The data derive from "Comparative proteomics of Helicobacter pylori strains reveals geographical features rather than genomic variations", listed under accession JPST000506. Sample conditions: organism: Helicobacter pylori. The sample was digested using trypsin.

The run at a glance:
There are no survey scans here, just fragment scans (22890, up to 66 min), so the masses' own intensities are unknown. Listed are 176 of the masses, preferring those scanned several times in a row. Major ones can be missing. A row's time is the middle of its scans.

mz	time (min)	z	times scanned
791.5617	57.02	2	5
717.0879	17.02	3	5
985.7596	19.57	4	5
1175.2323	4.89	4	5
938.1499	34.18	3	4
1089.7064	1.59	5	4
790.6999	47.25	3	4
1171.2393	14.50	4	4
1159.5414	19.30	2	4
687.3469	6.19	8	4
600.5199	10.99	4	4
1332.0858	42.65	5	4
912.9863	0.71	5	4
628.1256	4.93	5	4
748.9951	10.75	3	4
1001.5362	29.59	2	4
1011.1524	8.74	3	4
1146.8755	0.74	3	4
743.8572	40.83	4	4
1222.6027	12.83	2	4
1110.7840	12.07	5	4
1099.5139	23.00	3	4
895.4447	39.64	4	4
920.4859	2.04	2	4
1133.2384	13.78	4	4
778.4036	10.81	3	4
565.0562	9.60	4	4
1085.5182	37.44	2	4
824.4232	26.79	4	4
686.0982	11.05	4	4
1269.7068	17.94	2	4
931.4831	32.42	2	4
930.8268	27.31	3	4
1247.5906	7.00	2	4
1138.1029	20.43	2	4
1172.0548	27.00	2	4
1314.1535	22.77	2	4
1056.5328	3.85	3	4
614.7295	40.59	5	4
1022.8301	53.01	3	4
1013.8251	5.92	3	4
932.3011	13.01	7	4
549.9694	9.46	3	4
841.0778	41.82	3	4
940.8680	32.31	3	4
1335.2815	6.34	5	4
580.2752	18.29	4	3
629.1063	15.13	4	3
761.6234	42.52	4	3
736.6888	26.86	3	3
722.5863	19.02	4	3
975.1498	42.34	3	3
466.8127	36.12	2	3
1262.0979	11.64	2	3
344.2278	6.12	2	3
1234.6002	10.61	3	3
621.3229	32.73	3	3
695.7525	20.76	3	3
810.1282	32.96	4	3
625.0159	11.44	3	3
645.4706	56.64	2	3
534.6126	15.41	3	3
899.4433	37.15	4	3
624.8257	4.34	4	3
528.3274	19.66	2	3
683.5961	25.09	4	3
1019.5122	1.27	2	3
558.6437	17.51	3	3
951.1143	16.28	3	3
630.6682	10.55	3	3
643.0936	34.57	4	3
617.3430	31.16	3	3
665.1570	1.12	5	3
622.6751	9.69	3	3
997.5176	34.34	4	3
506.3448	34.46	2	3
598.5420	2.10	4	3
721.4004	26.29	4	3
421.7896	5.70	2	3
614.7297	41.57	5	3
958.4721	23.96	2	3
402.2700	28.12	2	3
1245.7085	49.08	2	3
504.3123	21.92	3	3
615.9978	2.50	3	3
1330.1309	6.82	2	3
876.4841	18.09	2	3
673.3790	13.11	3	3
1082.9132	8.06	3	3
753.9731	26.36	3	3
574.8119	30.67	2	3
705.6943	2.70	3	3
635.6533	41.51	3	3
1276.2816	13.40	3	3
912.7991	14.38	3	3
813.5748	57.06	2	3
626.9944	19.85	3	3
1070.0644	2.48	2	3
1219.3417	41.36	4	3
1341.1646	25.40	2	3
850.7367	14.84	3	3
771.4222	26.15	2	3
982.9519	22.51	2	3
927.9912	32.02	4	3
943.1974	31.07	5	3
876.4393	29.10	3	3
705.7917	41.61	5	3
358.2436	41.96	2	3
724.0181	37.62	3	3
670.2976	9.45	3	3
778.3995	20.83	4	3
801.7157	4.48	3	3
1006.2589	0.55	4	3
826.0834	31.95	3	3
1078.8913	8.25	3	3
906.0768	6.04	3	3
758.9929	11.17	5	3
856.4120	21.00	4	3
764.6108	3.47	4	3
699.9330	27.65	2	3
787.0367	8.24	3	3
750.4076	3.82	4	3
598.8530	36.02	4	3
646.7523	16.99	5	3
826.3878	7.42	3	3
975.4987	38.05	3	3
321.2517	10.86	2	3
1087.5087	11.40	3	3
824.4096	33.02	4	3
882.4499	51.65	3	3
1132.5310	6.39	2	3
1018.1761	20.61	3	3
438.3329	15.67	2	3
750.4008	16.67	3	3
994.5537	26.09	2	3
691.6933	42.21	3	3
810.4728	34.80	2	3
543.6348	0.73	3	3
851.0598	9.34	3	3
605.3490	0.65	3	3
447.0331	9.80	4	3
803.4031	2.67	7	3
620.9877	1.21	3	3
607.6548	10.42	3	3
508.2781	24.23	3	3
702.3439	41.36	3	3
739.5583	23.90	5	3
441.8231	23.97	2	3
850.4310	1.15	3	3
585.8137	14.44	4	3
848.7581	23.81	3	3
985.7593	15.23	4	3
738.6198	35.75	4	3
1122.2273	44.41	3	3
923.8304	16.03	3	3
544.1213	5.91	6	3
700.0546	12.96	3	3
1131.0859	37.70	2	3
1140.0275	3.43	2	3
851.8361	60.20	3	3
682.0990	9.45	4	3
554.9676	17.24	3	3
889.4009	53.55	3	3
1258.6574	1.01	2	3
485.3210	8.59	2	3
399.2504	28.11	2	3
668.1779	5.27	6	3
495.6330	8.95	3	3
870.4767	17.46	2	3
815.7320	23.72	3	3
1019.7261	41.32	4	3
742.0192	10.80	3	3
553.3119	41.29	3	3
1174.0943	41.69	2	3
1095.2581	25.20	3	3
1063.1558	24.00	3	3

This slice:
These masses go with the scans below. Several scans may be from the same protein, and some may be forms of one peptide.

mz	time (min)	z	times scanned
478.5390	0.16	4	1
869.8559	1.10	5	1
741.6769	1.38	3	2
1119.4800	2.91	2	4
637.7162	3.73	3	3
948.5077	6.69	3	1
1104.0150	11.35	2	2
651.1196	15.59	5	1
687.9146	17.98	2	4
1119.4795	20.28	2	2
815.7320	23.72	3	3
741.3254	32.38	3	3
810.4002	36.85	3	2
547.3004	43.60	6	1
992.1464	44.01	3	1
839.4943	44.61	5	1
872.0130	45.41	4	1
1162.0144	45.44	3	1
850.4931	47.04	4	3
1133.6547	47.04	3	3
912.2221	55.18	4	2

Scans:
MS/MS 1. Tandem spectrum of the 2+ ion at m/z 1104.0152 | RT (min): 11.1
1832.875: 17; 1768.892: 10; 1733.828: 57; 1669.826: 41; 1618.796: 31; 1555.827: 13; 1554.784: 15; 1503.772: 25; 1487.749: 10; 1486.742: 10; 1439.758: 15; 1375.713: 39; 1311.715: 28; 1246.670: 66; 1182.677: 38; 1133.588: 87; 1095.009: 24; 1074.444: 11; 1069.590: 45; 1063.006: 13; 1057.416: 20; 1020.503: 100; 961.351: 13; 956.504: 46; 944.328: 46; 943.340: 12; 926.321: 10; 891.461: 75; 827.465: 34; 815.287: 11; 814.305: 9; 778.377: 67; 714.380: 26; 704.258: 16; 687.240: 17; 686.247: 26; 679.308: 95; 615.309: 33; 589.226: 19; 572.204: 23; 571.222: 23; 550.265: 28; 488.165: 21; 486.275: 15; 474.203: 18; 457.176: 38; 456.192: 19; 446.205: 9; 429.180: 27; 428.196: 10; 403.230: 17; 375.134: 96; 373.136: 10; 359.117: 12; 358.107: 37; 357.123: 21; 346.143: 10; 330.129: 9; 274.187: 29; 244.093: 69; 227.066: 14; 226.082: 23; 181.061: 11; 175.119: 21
Leading candidate: QDMVDDQELLELVEM(+15.99)EVR 99%
Source protein: Elongation factor Tu (tuf, P56003)
Interpreted peaks:
175.119 → y1
226.082 → b2-H2O
227.066 → b2-NH3
244.093 → b2
274.187 → y2
330.129 → VDD internal
346.143 → DMV internal
357.123 → b3-H2O
358.107 → b3-NH3
359.117 → DDQ internal
373.136 → DQE internal
375.134 → b3
403.230 → y3
446.205 → a4
456.192 → b4-H2O
457.176 → b4-NH3
474.203 → b4
488.165 → DDQE internal
550.265 → y4
571.222 → b5-H2O
572.204 → b5-NH3
589.226 → b5
615.309 → y5-CH4SO
679.308 → y5
686.247 → b6-H2O
704.258 → b6
714.380 → y6-CH4SO
778.377 → y6
814.305 → b7-H2O
815.287 → b7-NH3
827.465 → y7-CH4SO
891.461 → y7
943.340 → b8-H2O
944.328 → b8-NH3
956.504 → y8-CH4SO
961.351 → b8
1020.503 → y8
1057.416 → b9-NH3
1069.590 → y9-CH4SO
1074.444 → b9
1095.009 → p-H2O(2+)
1133.588 → y9
1182.677 → y10-CH4SO
1246.670 → y10
1311.715 → y11-CH4SO
1375.713 → y11
1486.742 → y12-NH3
1487.749 → y12-NH3+i
1503.772 → y12
1618.796 → y13
1669.826 → y14-CH4SO
1733.828 → y14
1768.892 → y15-CH4SO

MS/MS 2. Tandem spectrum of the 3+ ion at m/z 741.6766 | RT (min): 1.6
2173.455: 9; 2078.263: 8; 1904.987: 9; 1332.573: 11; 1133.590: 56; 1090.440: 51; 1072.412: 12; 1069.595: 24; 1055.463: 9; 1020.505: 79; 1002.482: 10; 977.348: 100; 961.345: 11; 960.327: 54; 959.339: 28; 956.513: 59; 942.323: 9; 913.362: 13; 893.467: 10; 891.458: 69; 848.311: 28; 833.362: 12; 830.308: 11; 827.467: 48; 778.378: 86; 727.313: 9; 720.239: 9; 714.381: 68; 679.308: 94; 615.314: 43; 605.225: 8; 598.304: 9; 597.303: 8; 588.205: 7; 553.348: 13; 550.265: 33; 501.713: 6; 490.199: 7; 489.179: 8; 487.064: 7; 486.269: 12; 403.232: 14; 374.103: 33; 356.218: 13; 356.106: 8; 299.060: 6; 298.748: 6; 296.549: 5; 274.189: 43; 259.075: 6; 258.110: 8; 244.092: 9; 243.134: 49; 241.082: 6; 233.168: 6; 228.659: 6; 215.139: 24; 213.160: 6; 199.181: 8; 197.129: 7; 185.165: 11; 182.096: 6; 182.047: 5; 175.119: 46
Relative to scan 1, this peptide measures about 15.99 Da heavier. Shared peaks include that scan's y2, y3, y4, y5, y6, y7, y8 and y9. Shifted by that mass: scan 1's b4 to 490.199, b5 to 605.225, b8 to 977.348, b9 to 1090.440.
Leading candidate: QDM(+15.99)VDDQELLELVEM(+15.99)EVR 99%
Source protein: Elongation factor Tu (tuf, P56003)
Interpreted peaks:
175.119 → y1
185.165 → LV-CO internal
213.160 → LV internal
215.139 → EL-CO internal
243.134 → EL internal
244.092 → b2
258.110 → QE internal
274.189 → y2
356.218 → ELL internal
374.103 → b3-NH3
403.232 → y3
486.269 → y4-CH4SO
490.199 → b4
550.265 → y4
588.205 → b5-NH3
605.225 → b5
615.314 → y5-CH4SO
679.308 → y5
714.381 → y6-CH4SO
778.378 → y6
827.467 → y7-CH4SO
830.308 → b7-H2O
848.311 → b7
891.458 → y7
913.362 → b8-CH4SO
956.513 → y8-CH4SO
959.339 → b8-H2O
960.327 → b8-NH3
977.348 → b8
1002.482 → y8-H2O
1020.505 → y8
1069.595 → y9-CH4SO
1072.412 → b9-H2O
1090.440 → b9
1133.590 → y9
1332.573 → b11

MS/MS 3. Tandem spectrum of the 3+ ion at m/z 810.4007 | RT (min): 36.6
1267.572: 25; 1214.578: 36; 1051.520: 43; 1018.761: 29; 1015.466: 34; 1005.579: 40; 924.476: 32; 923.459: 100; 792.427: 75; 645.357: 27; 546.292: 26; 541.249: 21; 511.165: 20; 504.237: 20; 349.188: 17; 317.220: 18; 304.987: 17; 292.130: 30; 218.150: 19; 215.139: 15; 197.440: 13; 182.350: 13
Leading candidate: EFLQNLVNEQYQMFVNDVAK 90%
Source protein: Endopeptidase IV (B0X69_07455, A0A4Y4WRM8)
Interpreted peaks:
218.150 → y2
292.130 → QY internal
317.220 → y3
546.292 → y5
645.357 → y6
792.427 → y7
923.459 → y8
1051.520 → y9
1214.578 → y10

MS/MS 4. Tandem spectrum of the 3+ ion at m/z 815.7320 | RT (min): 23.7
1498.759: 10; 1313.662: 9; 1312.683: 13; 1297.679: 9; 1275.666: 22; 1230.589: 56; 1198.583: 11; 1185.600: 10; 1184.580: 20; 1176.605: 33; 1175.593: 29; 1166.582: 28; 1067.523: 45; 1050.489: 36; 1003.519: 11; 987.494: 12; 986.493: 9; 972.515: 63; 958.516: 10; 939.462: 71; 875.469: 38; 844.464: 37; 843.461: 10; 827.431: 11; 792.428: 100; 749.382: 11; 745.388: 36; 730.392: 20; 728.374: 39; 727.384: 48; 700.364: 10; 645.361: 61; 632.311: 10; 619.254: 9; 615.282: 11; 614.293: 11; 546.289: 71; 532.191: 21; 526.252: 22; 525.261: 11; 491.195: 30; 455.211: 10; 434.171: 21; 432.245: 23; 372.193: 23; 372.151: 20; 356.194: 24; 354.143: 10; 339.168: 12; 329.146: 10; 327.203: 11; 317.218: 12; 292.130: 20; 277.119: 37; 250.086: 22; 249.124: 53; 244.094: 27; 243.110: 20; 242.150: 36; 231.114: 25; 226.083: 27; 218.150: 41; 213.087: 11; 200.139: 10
Against scan 3, the neutral mass is about 15.99 Da heavier. Shared peaks include that scan's y2, y3, y5, y6 and y7. Moved by the same mass: that scan's y8 to 939.462, y9 to 1067.523, y10 to 1230.589.
Leading candidate: EFLQNLVNEQYQM(+15.99)FVNDVAK 99%
Source protein: Endopeptidase IV (B0X69_07455, A0A4Y4WRM8)
Interpreted peaks:
200.139 → y2-H2O
218.150 → y2
226.083 → NE-H2O internal
242.150 → LQ internal
243.110 → QN internal
244.094 → NE internal
249.124 → a2
277.119 → b2
292.130 → QY internal
317.218 → y3
327.203 → NLV internal
329.146 → VND internal
354.143 → NEQ-H2O internal
356.194 → LQN internal
372.151 → NEQ internal
372.193 → b3-H2O
432.245 → y4
525.261 → y9-H2O(2+)
546.289 → y5
614.293 → b5-H2O
615.282 → b5-NH3
632.311 → b5
645.361 → y6
727.384 → b6-H2O
728.374 → b6-NH3
745.388 → b6
792.428 → y7
827.431 → b7-NH3
844.464 → b7
875.469 → y8-CH4SO
939.462 → y8
958.516 → b8
1003.519 → y9-CH4SO
1050.489 → y9-NH3
1067.523 → y9
1166.582 → y10-CH4SO
1198.583 → b10-NH3
1230.589 → y10

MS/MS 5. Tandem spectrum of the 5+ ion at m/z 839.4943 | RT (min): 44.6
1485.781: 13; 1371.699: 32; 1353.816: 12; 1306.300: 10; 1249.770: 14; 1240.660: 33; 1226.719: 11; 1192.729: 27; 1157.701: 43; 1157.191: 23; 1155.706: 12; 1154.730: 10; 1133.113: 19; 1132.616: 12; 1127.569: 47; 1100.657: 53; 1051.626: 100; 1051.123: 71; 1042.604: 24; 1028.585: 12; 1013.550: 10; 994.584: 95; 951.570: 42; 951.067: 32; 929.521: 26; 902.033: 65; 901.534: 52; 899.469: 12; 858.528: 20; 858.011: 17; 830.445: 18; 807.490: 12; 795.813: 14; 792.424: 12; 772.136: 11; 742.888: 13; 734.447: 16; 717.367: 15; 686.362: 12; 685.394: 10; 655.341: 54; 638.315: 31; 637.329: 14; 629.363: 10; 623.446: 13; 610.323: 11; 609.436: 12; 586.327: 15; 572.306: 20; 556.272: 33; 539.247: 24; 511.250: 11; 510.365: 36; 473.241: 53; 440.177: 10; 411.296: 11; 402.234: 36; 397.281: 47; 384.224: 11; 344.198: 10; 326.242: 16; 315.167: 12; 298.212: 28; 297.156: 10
Leading candidate: GDGLNVVPFIDIMLVLLAIVLSVSTFIAQGKIKVSLPNAK 90%
Source protein: Biopolymer transport protein ExbD (exbD, A0A1Q2QV09)
Interpreted peaks:
298.212 → LLA internal
315.167 → y3-NH3
326.242 → LVL internal
344.198 → VPF internal
384.224 → GLNV internal
397.281 → VLLA internal
411.296 → LLAI internal
440.177 → b5-NH3
473.241 → PFID internal
539.247 → b6-NH3
556.272 → b6
586.327 → PFIDI internal
629.363 → y6
637.329 → b7-H2O
638.315 → b7-NH3
655.341 → b7
717.367 → PFIDIM internal
807.490 → y15(2+)
858.011 → y16(2+)
899.469 → b9
901.534 → y17(2+)
902.033 → y17(2+)+i
951.067 → y18(2+)
951.570 → y18(2+)+i
994.584 → y19(2+)
1042.604 → y20-NH3(2+)
1051.123 → y20(2+)
1051.626 → y20(2+)+i
1100.657 → y21(2+)
1127.569 → b11
1154.730 → y11
1157.191 → y22(2+)
1157.701 → y22(2+)+i
1192.729 → y23(2+)
1240.660 → b12
1353.816 → y13
1371.699 → b13

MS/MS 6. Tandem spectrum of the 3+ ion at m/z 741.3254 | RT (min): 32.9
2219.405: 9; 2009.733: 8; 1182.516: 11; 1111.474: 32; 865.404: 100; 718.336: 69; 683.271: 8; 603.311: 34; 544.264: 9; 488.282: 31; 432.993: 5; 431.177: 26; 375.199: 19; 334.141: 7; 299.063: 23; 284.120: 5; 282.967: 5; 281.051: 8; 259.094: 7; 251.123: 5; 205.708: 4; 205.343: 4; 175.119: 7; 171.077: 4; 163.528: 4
Leading candidate: ATEEIYEGFADMFDDLAER 99%
Source protein: a variant or close relative of DNA protection during starvation protein (dps, P43313)
Interpreted peaks:
175.119 → y1
259.094 → EE internal
284.120 → b3-H2O
334.141 → EGF internal
375.199 → y3
431.177 → b4
488.282 → y4
544.264 → b5
603.311 → y5
718.336 → y6
865.404 → y7
1182.516 → y10

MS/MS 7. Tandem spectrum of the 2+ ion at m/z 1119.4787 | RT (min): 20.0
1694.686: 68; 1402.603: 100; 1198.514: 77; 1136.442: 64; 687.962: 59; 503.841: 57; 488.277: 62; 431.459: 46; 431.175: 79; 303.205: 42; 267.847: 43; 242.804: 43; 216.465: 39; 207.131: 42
Compared with scan 6, the neutral mass is about 15.99 Da heavier. Shared peaks include that scan's b4 and y4. Moved by the same mass: scan 6's y10 to 1198.514.
Leading candidate: ATEEIYEGFADM(+15.99)FDDLAER 90%
Source protein: a variant or close relative of DNA protection during starvation protein (dps, P43313)
Interpreted peaks:
431.175 → b4
488.277 → y4
1198.514 → y10
1402.603 → y12
1694.686 → y14

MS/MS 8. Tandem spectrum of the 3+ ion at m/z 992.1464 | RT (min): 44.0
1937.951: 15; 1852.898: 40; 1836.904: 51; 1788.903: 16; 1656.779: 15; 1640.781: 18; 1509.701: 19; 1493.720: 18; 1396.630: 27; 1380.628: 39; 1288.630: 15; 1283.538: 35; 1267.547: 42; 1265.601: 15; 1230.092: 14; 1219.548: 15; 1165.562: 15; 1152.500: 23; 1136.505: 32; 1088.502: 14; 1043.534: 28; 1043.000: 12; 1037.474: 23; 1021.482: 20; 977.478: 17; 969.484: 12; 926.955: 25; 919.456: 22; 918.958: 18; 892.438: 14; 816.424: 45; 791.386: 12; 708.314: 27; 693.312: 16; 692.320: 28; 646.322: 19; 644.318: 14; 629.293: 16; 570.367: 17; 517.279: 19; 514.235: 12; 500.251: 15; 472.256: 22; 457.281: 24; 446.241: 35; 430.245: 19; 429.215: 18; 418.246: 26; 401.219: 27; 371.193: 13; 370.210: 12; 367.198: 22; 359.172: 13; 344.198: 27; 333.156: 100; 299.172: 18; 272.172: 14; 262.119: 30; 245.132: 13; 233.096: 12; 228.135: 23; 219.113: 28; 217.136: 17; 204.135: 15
Leading candidate: AFNLAEMLM(+15.99)TPVFLLMDETVGHMYGK 85%; alternatively AFNLAEM(+15.99)LMTPVFLLMDETVGHMYGK 10%
The site of the modification is ambiguous.
Source protein: 2-oxoglutarate synthase subunit alpha (BIZ48_02815, A0A0K9MSJ2)
Interpreted peaks for the leading candidate:
204.135 → y2
217.136 → ML-CO internal
219.113 → b2
228.135 → NL internal
245.132 → ML internal
262.119 → FN internal
299.172 → NLA internal
333.156 → b3
344.198 → PVF internal
367.198 → y3
418.246 → a4
429.215 → b4-NH3
446.241 → b4
457.281 → PVFL internal
500.251 → b5-NH3
517.279 → b5
570.367 → PVFLL internal
629.293 → b6-NH3
646.322 → b6
692.320 → y6
791.386 → y7
892.438 → y8
918.958 → y16(2+)
919.456 → y16(2+)+i
969.484 → y17(2+)
1021.482 → y9
1037.474 → b9
1043.000 → y18(2+)
1136.505 → y10
1230.092 → b22-H2O(2+)
1267.547 → y11
1380.628 → y12
1493.720 → y13
1640.781 → y14
1836.904 → y16
1937.951 → y17

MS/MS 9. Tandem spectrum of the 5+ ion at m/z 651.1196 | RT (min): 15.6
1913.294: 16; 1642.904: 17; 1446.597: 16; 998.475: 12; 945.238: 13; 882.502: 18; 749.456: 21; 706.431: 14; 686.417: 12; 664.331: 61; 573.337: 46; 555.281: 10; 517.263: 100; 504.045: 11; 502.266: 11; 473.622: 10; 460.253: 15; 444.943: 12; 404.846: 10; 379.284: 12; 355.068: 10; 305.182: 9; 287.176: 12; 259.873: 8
Leading candidate: none found

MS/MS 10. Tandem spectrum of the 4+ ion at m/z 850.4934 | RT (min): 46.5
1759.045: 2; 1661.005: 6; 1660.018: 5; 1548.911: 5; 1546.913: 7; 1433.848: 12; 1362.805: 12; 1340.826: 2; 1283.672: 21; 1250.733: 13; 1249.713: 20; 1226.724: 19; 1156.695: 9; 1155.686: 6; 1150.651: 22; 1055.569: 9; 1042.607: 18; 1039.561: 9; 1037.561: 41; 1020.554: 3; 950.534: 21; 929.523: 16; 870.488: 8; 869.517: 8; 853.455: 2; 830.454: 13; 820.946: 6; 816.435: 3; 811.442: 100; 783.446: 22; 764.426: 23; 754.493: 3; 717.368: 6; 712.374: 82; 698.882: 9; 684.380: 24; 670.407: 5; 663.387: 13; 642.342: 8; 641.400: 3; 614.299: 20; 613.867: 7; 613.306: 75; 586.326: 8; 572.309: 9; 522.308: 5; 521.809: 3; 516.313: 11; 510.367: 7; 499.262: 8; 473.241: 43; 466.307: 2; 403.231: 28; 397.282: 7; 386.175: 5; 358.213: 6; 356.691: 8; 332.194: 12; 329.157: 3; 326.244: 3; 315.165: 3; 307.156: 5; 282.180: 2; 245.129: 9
Leading candidate: RGDGLNVVPFIDIMLVLLAIVLSVSTFIAQGK 99%
Source protein: Biopolymer transport protein ExbD (exbD, A0A1Q2QV09)
Interpreted peaks:
245.129 → PF internal
307.156 → b6(2+)
315.165 → y3-NH3
326.244 → LVL internal
329.157 → b3
332.194 → y3
356.691 → b7(2+)
358.213 → PFI internal
386.175 → b4
397.282 → VLLA internal
403.231 → y4
473.241 → PFID internal
499.262 → b5
516.313 → y5
586.326 → PFIDI internal
613.306 → b6
642.342 → b12(2+)
663.387 → y6
684.380 → a7
698.882 → b13(2+)
712.374 → b7
717.368 → PFIDIM internal
764.426 → y7
783.446 → a8
811.442 → b8
820.946 → b15(2+)
870.488 → b16(2+)
950.534 → y9
1020.554 → y10-NH3
1037.561 → y10
1055.569 → b10
1150.651 → y11
1249.713 → y12
1283.672 → b12
1362.805 → y13
1433.848 → y14
1546.913 → y15
1660.018 → y16
1759.045 → y17

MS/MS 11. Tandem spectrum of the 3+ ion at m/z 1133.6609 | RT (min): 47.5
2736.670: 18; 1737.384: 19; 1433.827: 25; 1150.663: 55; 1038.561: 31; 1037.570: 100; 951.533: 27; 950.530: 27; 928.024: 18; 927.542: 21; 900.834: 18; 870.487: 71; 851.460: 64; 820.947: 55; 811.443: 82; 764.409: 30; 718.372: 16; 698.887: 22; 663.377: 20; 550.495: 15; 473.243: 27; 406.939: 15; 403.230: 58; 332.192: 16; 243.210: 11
The same neutral mass as scan 10, at another charge. The peaks in common include that scan's b16(2+), y3, y4, y6, y9, y10, y11 and y14.
Leading candidate: RGDGLNVVPFIDIMLVLLAIVLSVSTFIAQGK 90%
Source protein: Biopolymer transport protein ExbD (exbD, A0A1Q2QV09)
Interpreted peaks:
332.192 → y3
403.230 → y4
473.243 → PFID internal
663.377 → y6
698.887 → b13(2+)
764.409 → b14(2+)
811.443 → b8
820.947 → b15(2+)
851.460 → y8
870.487 → b16(2+)
950.530 → y9
951.533 → y9+i
1037.570 → y10
1150.663 → y11
1433.827 → y14

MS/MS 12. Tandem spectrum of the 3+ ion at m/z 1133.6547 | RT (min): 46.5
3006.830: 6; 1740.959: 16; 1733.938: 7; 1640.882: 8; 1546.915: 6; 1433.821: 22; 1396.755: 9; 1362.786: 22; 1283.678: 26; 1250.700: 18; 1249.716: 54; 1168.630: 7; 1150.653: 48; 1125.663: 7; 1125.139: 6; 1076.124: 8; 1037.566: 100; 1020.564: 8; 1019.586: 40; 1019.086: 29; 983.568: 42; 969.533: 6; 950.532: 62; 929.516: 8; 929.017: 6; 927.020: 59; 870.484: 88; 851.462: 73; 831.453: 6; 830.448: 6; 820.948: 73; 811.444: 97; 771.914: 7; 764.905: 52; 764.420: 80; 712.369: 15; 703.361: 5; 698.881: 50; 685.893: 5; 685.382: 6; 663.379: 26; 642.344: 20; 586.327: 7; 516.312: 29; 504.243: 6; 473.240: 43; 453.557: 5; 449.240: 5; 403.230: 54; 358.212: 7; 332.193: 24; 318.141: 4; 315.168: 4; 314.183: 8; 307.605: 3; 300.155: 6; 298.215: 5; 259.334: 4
Same neutral mass as scan 10, at another charge and at about the same time. The peaks in common include that scan's y7, y9, y10, y11, y12, y13, y14 and y15.
Leading candidate: RGDGLNVVPFIDIMLVLLAIVLSVSTFIAQGK 99%
Source protein: Biopolymer transport protein ExbD (exbD, A0A1Q2QV09)
Interpreted peaks:
298.215 → LLA internal
314.183 → y3-H2O
315.168 → y3-NH3
332.193 → y3
358.212 → PFI internal
403.230 → y4
449.240 → STFI internal
473.240 → PFID internal
516.312 → y5
586.327 → PFIDI internal
642.344 → b12(2+)
663.379 → y6
698.881 → b13(2+)
712.369 → b7
764.420 → y7
811.444 → b8
820.948 → b15(2+)
851.462 → y8
870.484 → b16(2+)
927.020 → b17(2+)
950.532 → y9
983.568 → b18(2+)
1019.086 → b19(2+)
1019.586 → b19(2+)+i
1037.566 → y10
1125.139 → b21(2+)
1150.653 → y11
1168.630 → b11
1249.716 → y12
1283.678 → b12
1362.786 → y13
1396.755 → b13
1433.821 → y14
1546.915 → y15
1640.882 → b15

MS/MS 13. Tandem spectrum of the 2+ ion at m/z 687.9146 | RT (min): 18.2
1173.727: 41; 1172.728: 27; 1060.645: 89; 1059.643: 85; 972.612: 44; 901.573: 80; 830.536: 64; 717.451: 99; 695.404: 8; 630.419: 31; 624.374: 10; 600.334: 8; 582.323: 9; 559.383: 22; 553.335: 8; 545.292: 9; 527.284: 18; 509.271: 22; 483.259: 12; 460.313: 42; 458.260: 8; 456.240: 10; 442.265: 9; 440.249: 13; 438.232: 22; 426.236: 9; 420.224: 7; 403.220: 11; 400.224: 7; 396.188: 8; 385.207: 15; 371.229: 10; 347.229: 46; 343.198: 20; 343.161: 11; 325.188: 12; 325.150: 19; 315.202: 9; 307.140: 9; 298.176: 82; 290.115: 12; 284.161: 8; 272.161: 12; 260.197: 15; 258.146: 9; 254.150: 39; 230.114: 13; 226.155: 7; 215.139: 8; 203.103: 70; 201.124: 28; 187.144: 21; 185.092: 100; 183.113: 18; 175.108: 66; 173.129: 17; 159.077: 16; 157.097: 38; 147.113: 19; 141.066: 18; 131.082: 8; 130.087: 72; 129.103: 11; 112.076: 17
Leading candidate: TTLSAAISAVLSLK 99%
Source protein: Elongation factor Tu (tuf, P56003)
Interpreted peaks:
129.103 → y1-H2O
130.087 → y1-NH3
131.082 → SA-CO internal
141.066 → SA-H2O internal
147.113 → y1
159.077 → SA internal
173.129 → LS-CO internal
175.108 → a2
183.113 → LS-H2O internal
185.092 → b2-H2O
187.144 → TL-CO internal
201.124 → LS internal
203.103 → b2
215.139 → TL internal
230.114 → SAA internal
254.150 → LSA-H2O internal
258.146 → SAV internal
260.197 → y2
272.161 → LSA internal
298.176 → b3-H2O
343.198 → LSAA internal
347.229 → y3
371.229 → ISAV internal
385.207 → b4-H2O
403.220 → b4
460.313 → y4
527.284 → b6-H2O
545.292 → b6
559.383 → y5
630.419 → y6
717.451 → y7
830.536 → y8
901.573 → y9
972.612 → y10
1059.643 → y11
1060.645 → y11+i
1172.728 → y12

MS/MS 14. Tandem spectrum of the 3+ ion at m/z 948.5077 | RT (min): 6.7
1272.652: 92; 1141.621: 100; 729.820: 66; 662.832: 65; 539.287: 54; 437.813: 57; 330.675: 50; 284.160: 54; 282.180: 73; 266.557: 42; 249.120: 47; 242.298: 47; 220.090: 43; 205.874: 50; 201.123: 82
Leading candidate: VTVTYADDQLAKLQKSIWMLQAHLA 60%
Source protein: DNA protection during starvation protein (dps, P43313), if the peptide is right
Interpreted peaks:
201.123 → b2
282.180 → b3-H2O
539.287 → y5
1272.652 → y22(2+)

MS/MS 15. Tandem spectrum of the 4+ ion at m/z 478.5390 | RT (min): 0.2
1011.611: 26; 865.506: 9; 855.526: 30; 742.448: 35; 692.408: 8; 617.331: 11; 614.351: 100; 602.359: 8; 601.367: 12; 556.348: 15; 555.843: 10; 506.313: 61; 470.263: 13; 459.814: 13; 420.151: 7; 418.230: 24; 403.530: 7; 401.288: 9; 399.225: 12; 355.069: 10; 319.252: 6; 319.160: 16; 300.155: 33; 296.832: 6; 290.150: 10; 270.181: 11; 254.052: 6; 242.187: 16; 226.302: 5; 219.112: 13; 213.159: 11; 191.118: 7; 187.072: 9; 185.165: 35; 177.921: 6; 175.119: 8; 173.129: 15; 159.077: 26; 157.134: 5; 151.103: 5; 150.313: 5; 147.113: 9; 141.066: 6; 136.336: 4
Leading candidate: DALVAFALVGVLKPVVGDK 99%
Source protein: D-3-phosphoglycerate dehydrogenase (F7218_05910, A0A1Q9G2Z5)
Interpreted peaks:
147.113 → y1
159.077 → a2
185.165 → LV-CO internal
187.072 → b2
191.118 → AF-CO internal
213.159 → LV internal
219.112 → AF internal
242.187 → LK internal
270.181 → LVG internal
290.150 → AFA internal
300.155 → b3
319.160 → y3
399.225 → b4
418.230 → y4
470.263 → b5
506.313 → y10(2+)
555.843 → y11(2+)
614.351 → y6
617.331 → b6
742.448 → y7
855.526 → y8
1011.611 → y10

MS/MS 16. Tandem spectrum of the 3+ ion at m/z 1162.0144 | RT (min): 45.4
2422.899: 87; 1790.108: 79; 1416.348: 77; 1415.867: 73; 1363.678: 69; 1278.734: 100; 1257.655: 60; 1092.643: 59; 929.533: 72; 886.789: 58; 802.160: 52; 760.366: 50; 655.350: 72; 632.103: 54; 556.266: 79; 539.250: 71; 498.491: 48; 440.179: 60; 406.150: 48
Leading candidate: GDGLNVVPFIDIMLVLLAIVLSVSTFIAQGKIK 60%
Source protein: Biopolymer transport protein ExbD (exbD, A0A1Q2QV09), if the peptide is right
Interpreted peaks:
440.179 → b5-NH3
539.250 → b6-NH3
556.266 → b6
655.350 → b7
1092.643 → y10
1278.734 → y12

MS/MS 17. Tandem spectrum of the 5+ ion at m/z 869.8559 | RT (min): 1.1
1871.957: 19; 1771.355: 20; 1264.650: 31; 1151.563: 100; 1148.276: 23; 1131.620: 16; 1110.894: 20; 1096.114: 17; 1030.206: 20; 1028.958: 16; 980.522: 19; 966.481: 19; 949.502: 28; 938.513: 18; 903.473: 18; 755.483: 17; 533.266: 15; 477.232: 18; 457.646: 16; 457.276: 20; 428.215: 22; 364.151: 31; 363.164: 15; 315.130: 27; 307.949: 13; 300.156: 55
Leading candidate: unassigned

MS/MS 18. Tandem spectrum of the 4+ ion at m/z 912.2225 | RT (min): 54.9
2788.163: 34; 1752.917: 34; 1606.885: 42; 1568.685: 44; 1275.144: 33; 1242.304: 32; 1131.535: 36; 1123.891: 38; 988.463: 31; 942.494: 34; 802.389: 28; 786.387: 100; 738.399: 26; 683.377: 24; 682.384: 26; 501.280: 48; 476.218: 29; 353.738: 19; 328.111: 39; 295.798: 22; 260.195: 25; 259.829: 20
Leading candidate: no peptide assigned

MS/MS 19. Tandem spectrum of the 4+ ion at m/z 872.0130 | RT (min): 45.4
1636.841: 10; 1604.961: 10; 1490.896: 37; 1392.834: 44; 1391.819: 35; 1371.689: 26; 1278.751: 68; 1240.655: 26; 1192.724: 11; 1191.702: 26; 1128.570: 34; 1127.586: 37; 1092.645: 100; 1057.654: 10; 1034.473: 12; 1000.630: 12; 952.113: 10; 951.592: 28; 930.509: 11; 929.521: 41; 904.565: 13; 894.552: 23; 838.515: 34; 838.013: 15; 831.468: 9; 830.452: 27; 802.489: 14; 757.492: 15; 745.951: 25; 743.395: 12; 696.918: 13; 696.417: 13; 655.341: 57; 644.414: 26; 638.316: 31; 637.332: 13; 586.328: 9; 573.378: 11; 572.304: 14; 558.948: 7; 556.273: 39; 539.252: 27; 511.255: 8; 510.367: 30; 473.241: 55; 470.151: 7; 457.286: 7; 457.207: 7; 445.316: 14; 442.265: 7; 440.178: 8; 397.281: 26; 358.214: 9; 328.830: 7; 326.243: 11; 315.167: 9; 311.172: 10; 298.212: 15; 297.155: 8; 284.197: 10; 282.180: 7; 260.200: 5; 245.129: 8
Leading candidate: GDGLNVVPFIDIMLVLLAIVLSVSTFIAQGKIK picked at isotope +1 99%
Source protein: Biopolymer transport protein ExbD (exbD, A0A1Q2QV09)
Interpreted peaks:
245.129 → PF internal
260.200 → y2
284.197 → AIV internal
298.212 → LLA internal
326.243 → LVL internal
358.214 → PFI internal
397.281 → VLLA internal
440.178 → b5-NH3
445.316 → y4
457.207 → b5
457.286 → IMLV internal
473.241 → PFID internal
539.252 → b6-NH3
556.273 → b6
573.378 → y5
586.328 → PFIDI internal
637.332 → b7-H2O
638.316 → b7-NH3
644.414 → y6
655.341 → b7
696.417 → y13(2+)
696.918 → y13(2+)+i
745.951 → y14(2+)
757.492 → y7
802.489 → y15(2+)
838.013 → y16(2+)
838.515 → y16(2+)+i
894.552 → y17(2+)
904.565 → y8
1000.630 → y19(2+)
1092.645 → y10
1127.586 → b11
1191.702 → y11
1240.655 → b12
1278.751 → y12
1371.689 → b13
1391.819 → y13
1392.834 → y13+i
1490.896 → y14

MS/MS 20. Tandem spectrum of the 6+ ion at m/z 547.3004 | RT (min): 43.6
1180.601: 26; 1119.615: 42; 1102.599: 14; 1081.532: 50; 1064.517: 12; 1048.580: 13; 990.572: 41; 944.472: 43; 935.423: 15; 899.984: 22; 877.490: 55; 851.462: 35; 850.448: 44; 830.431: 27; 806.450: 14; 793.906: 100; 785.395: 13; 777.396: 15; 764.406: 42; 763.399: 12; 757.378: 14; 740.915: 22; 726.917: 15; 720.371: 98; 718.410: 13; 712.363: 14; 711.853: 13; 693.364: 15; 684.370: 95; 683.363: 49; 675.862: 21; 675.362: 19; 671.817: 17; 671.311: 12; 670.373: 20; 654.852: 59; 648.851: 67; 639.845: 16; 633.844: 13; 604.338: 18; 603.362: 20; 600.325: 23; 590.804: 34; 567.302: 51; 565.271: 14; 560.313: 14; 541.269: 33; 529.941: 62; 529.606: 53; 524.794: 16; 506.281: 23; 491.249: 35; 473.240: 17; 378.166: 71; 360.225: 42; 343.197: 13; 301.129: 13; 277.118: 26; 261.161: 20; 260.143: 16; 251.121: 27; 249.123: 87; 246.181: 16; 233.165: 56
Leading candidate: TFEILKHLQADAIVLFMKVHNFHWNVK 99%
Source protein: DNA protection during starvation protein (dps, P43313)
Interpreted peaks:
233.165 → LF-CO internal
246.181 → y2
249.123 → b2
260.143 → MK internal
261.161 → LF internal
277.118 → FE internal
301.129 → WN internal
343.197 → y3-NH3
360.225 → y3
378.166 → b3
473.240 → b4-H2O
491.249 → b4
506.281 → FMKV internal
529.606 → y12(3+)
529.941 → y12(3+)+i
541.269 → y8(2+)
567.302 → y13(3+)
590.804 → y9(2+)
600.325 → y14(3+)
604.338 → b5
639.845 → b11-H2O(2+)
648.851 → b11(2+)
654.852 → y10(2+)
675.362 → b12-H2O(2+)
675.862 → b12-NH3(2+)
683.363 → y5
684.370 → b12(2+)
711.853 → y11-NH3(2+)
720.371 → y11(2+)
740.915 → b13(2+)
785.395 → y12-NH3(2+)
793.906 → y12(2+)
830.431 → y6
850.448 → y13(2+)
899.984 → y14(2+)
944.472 → y7
1081.532 → y8
1180.601 → y9

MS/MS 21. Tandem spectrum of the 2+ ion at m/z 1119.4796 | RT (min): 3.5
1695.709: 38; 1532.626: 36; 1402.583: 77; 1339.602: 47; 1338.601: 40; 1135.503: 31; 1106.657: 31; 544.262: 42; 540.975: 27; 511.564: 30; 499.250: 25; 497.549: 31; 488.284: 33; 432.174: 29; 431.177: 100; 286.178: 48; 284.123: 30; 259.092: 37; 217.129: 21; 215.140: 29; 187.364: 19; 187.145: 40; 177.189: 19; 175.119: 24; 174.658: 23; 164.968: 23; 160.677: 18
The same precursor as scan 7, but 17 min earlier. The peaks in common include scan 7's b4, y4 and y12.
Leading candidate: ATEEIYEGFADM(+15.99)FDDLAER 90%
Source protein: a variant or close relative of DNA protection during starvation protein (dps, P43313)
Interpreted peaks:
175.119 → y1
284.123 → b3-H2O
431.177 → b4
488.284 → y4
544.262 → b5
1338.601 → y12-CH4SO
1339.602 → y12-CH4SO+i
1402.583 → y12

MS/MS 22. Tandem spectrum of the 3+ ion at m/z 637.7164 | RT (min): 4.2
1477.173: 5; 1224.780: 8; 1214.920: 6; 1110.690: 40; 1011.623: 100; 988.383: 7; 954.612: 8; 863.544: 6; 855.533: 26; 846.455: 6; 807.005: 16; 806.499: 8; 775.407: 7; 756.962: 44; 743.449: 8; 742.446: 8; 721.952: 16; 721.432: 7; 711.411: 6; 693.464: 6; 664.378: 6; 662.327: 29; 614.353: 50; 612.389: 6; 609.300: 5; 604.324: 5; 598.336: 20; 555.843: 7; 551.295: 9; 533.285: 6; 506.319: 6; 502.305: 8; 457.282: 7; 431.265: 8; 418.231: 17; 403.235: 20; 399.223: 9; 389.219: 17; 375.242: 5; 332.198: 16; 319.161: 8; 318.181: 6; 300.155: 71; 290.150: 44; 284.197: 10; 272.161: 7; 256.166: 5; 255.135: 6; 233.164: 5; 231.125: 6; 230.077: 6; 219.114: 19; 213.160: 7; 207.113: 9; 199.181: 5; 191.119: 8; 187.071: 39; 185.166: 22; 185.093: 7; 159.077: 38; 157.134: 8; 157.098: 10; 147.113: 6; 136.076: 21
The same neutral mass as scan 15, in a different charge state, but 4 min later. The peaks in common include that scan's y3, y4, y6, y7, y8, y10, y10(2+) and y11(2+).
Leading candidate: DALVAFALVGVLKPVVGDK 99%
Source protein: D-3-phosphoglycerate dehydrogenase (F7218_05910, A0A1Q9G2Z5)
Interpreted peaks:
147.113 → y1
157.098 → VG internal
159.077 → a2
185.166 → LV-CO internal
187.071 → b2
191.119 → AF-CO internal
213.160 → LV internal
219.114 → AF internal
256.166 → VGV internal
272.161 → a3
284.197 → ALV internal
290.150 → AFA internal
300.155 → b3
318.181 → VAF internal
319.161 → y3
332.198 → FAL internal
389.219 → VAFA internal
399.223 → b4
403.235 → AFAL internal
418.231 → y4
431.265 → LVAF internal
506.319 → y10(2+)
555.843 → y11(2+)
612.389 → y12(2+)
614.353 → y6
721.432 → y14(2+)
742.446 → y7
756.962 → y15(2+)
806.499 → y16(2+)
855.533 → y8
954.612 → y9
1011.623 → y10
1110.690 → y11

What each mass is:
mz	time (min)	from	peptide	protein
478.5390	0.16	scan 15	DALVAFALVGVLKPVVGDK	D-3-phosphoglycerate dehydrogenase (A0A1Q9G2Z5)
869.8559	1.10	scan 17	no label	-
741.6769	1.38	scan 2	QDM(+15.99)VDDQELLELVEM(+15.99)EVR	tuf
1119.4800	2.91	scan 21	ATEEIYEGFADM(+15.99)FDDLAER	a variant or close relative of dps
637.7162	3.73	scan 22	DALVAFALVGVLKPVVGDK	D-3-phosphoglycerate dehydrogenase (A0A1Q9G2Z5)
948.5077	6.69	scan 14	VTVTYADDQLAKLQKSIWMLQAHLA (uncertain)	dps, if the peptide is right
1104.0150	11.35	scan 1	QDMVDDQELLELVEM(+15.99)EVR	tuf
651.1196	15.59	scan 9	no label	-
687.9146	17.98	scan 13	TTLSAAISAVLSLK	tuf
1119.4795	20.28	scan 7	ATEEIYEGFADM(+15.99)FDDLAER	a variant or close relative of dps
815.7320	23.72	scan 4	EFLQNLVNEQYQM(+15.99)FVNDVAK	Endopeptidase IV (A0A4Y4WRM8)
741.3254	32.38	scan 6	ATEEIYEGFADMFDDLAER	a variant or close relative of dps
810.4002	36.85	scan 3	EFLQNLVNEQYQMFVNDVAK	Endopeptidase IV (A0A4Y4WRM8)
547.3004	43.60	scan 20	TFEILKHLQADAIVLFMKVHNFHWNVK	dps
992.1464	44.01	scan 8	AFNLAEMLM(+15.99)TPVFLLMDETVGHMYGK (site uncertain)	2-oxoglutarate synthase subunit alpha (A0A0K9MSJ2)
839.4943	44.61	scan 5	GDGLNVVPFIDIMLVLLAIVLSVSTFIAQGKIKVSLPNAK	exbD
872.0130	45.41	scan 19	GDGLNVVPFIDIMLVLLAIVLSVSTFIAQGKIK picked at isotope +1	exbD
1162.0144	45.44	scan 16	GDGLNVVPFIDIMLVLLAIVLSVSTFIAQGKIK (uncertain)	exbD, if the peptide is right
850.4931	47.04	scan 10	RGDGLNVVPFIDIMLVLLAIVLSVSTFIAQGK	exbD
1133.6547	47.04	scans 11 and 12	RGDGLNVVPFIDIMLVLLAIVLSVSTFIAQGK	exbD
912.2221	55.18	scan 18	no label	-

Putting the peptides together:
- Scans 1, 2 and 13: 2 peptides of Elongation factor Tu (tuf, P56003). These scans cover residues 26-39 and 138-155 of its 399 residues.
- Scans 5, 10, 11, 12 and 19: 3 peptides of Biopolymer transport protein ExbD (exbD, A0A1Q2QV09). These scans cover residues 6-46 of its 129 residues. Scan 16 may belong here too.
- Scans 6, 7, 20 and 21: 2 peptides of DNA protection during starvation protein (dps, P43313) or of its close relatives. Scan 14 may belong here too.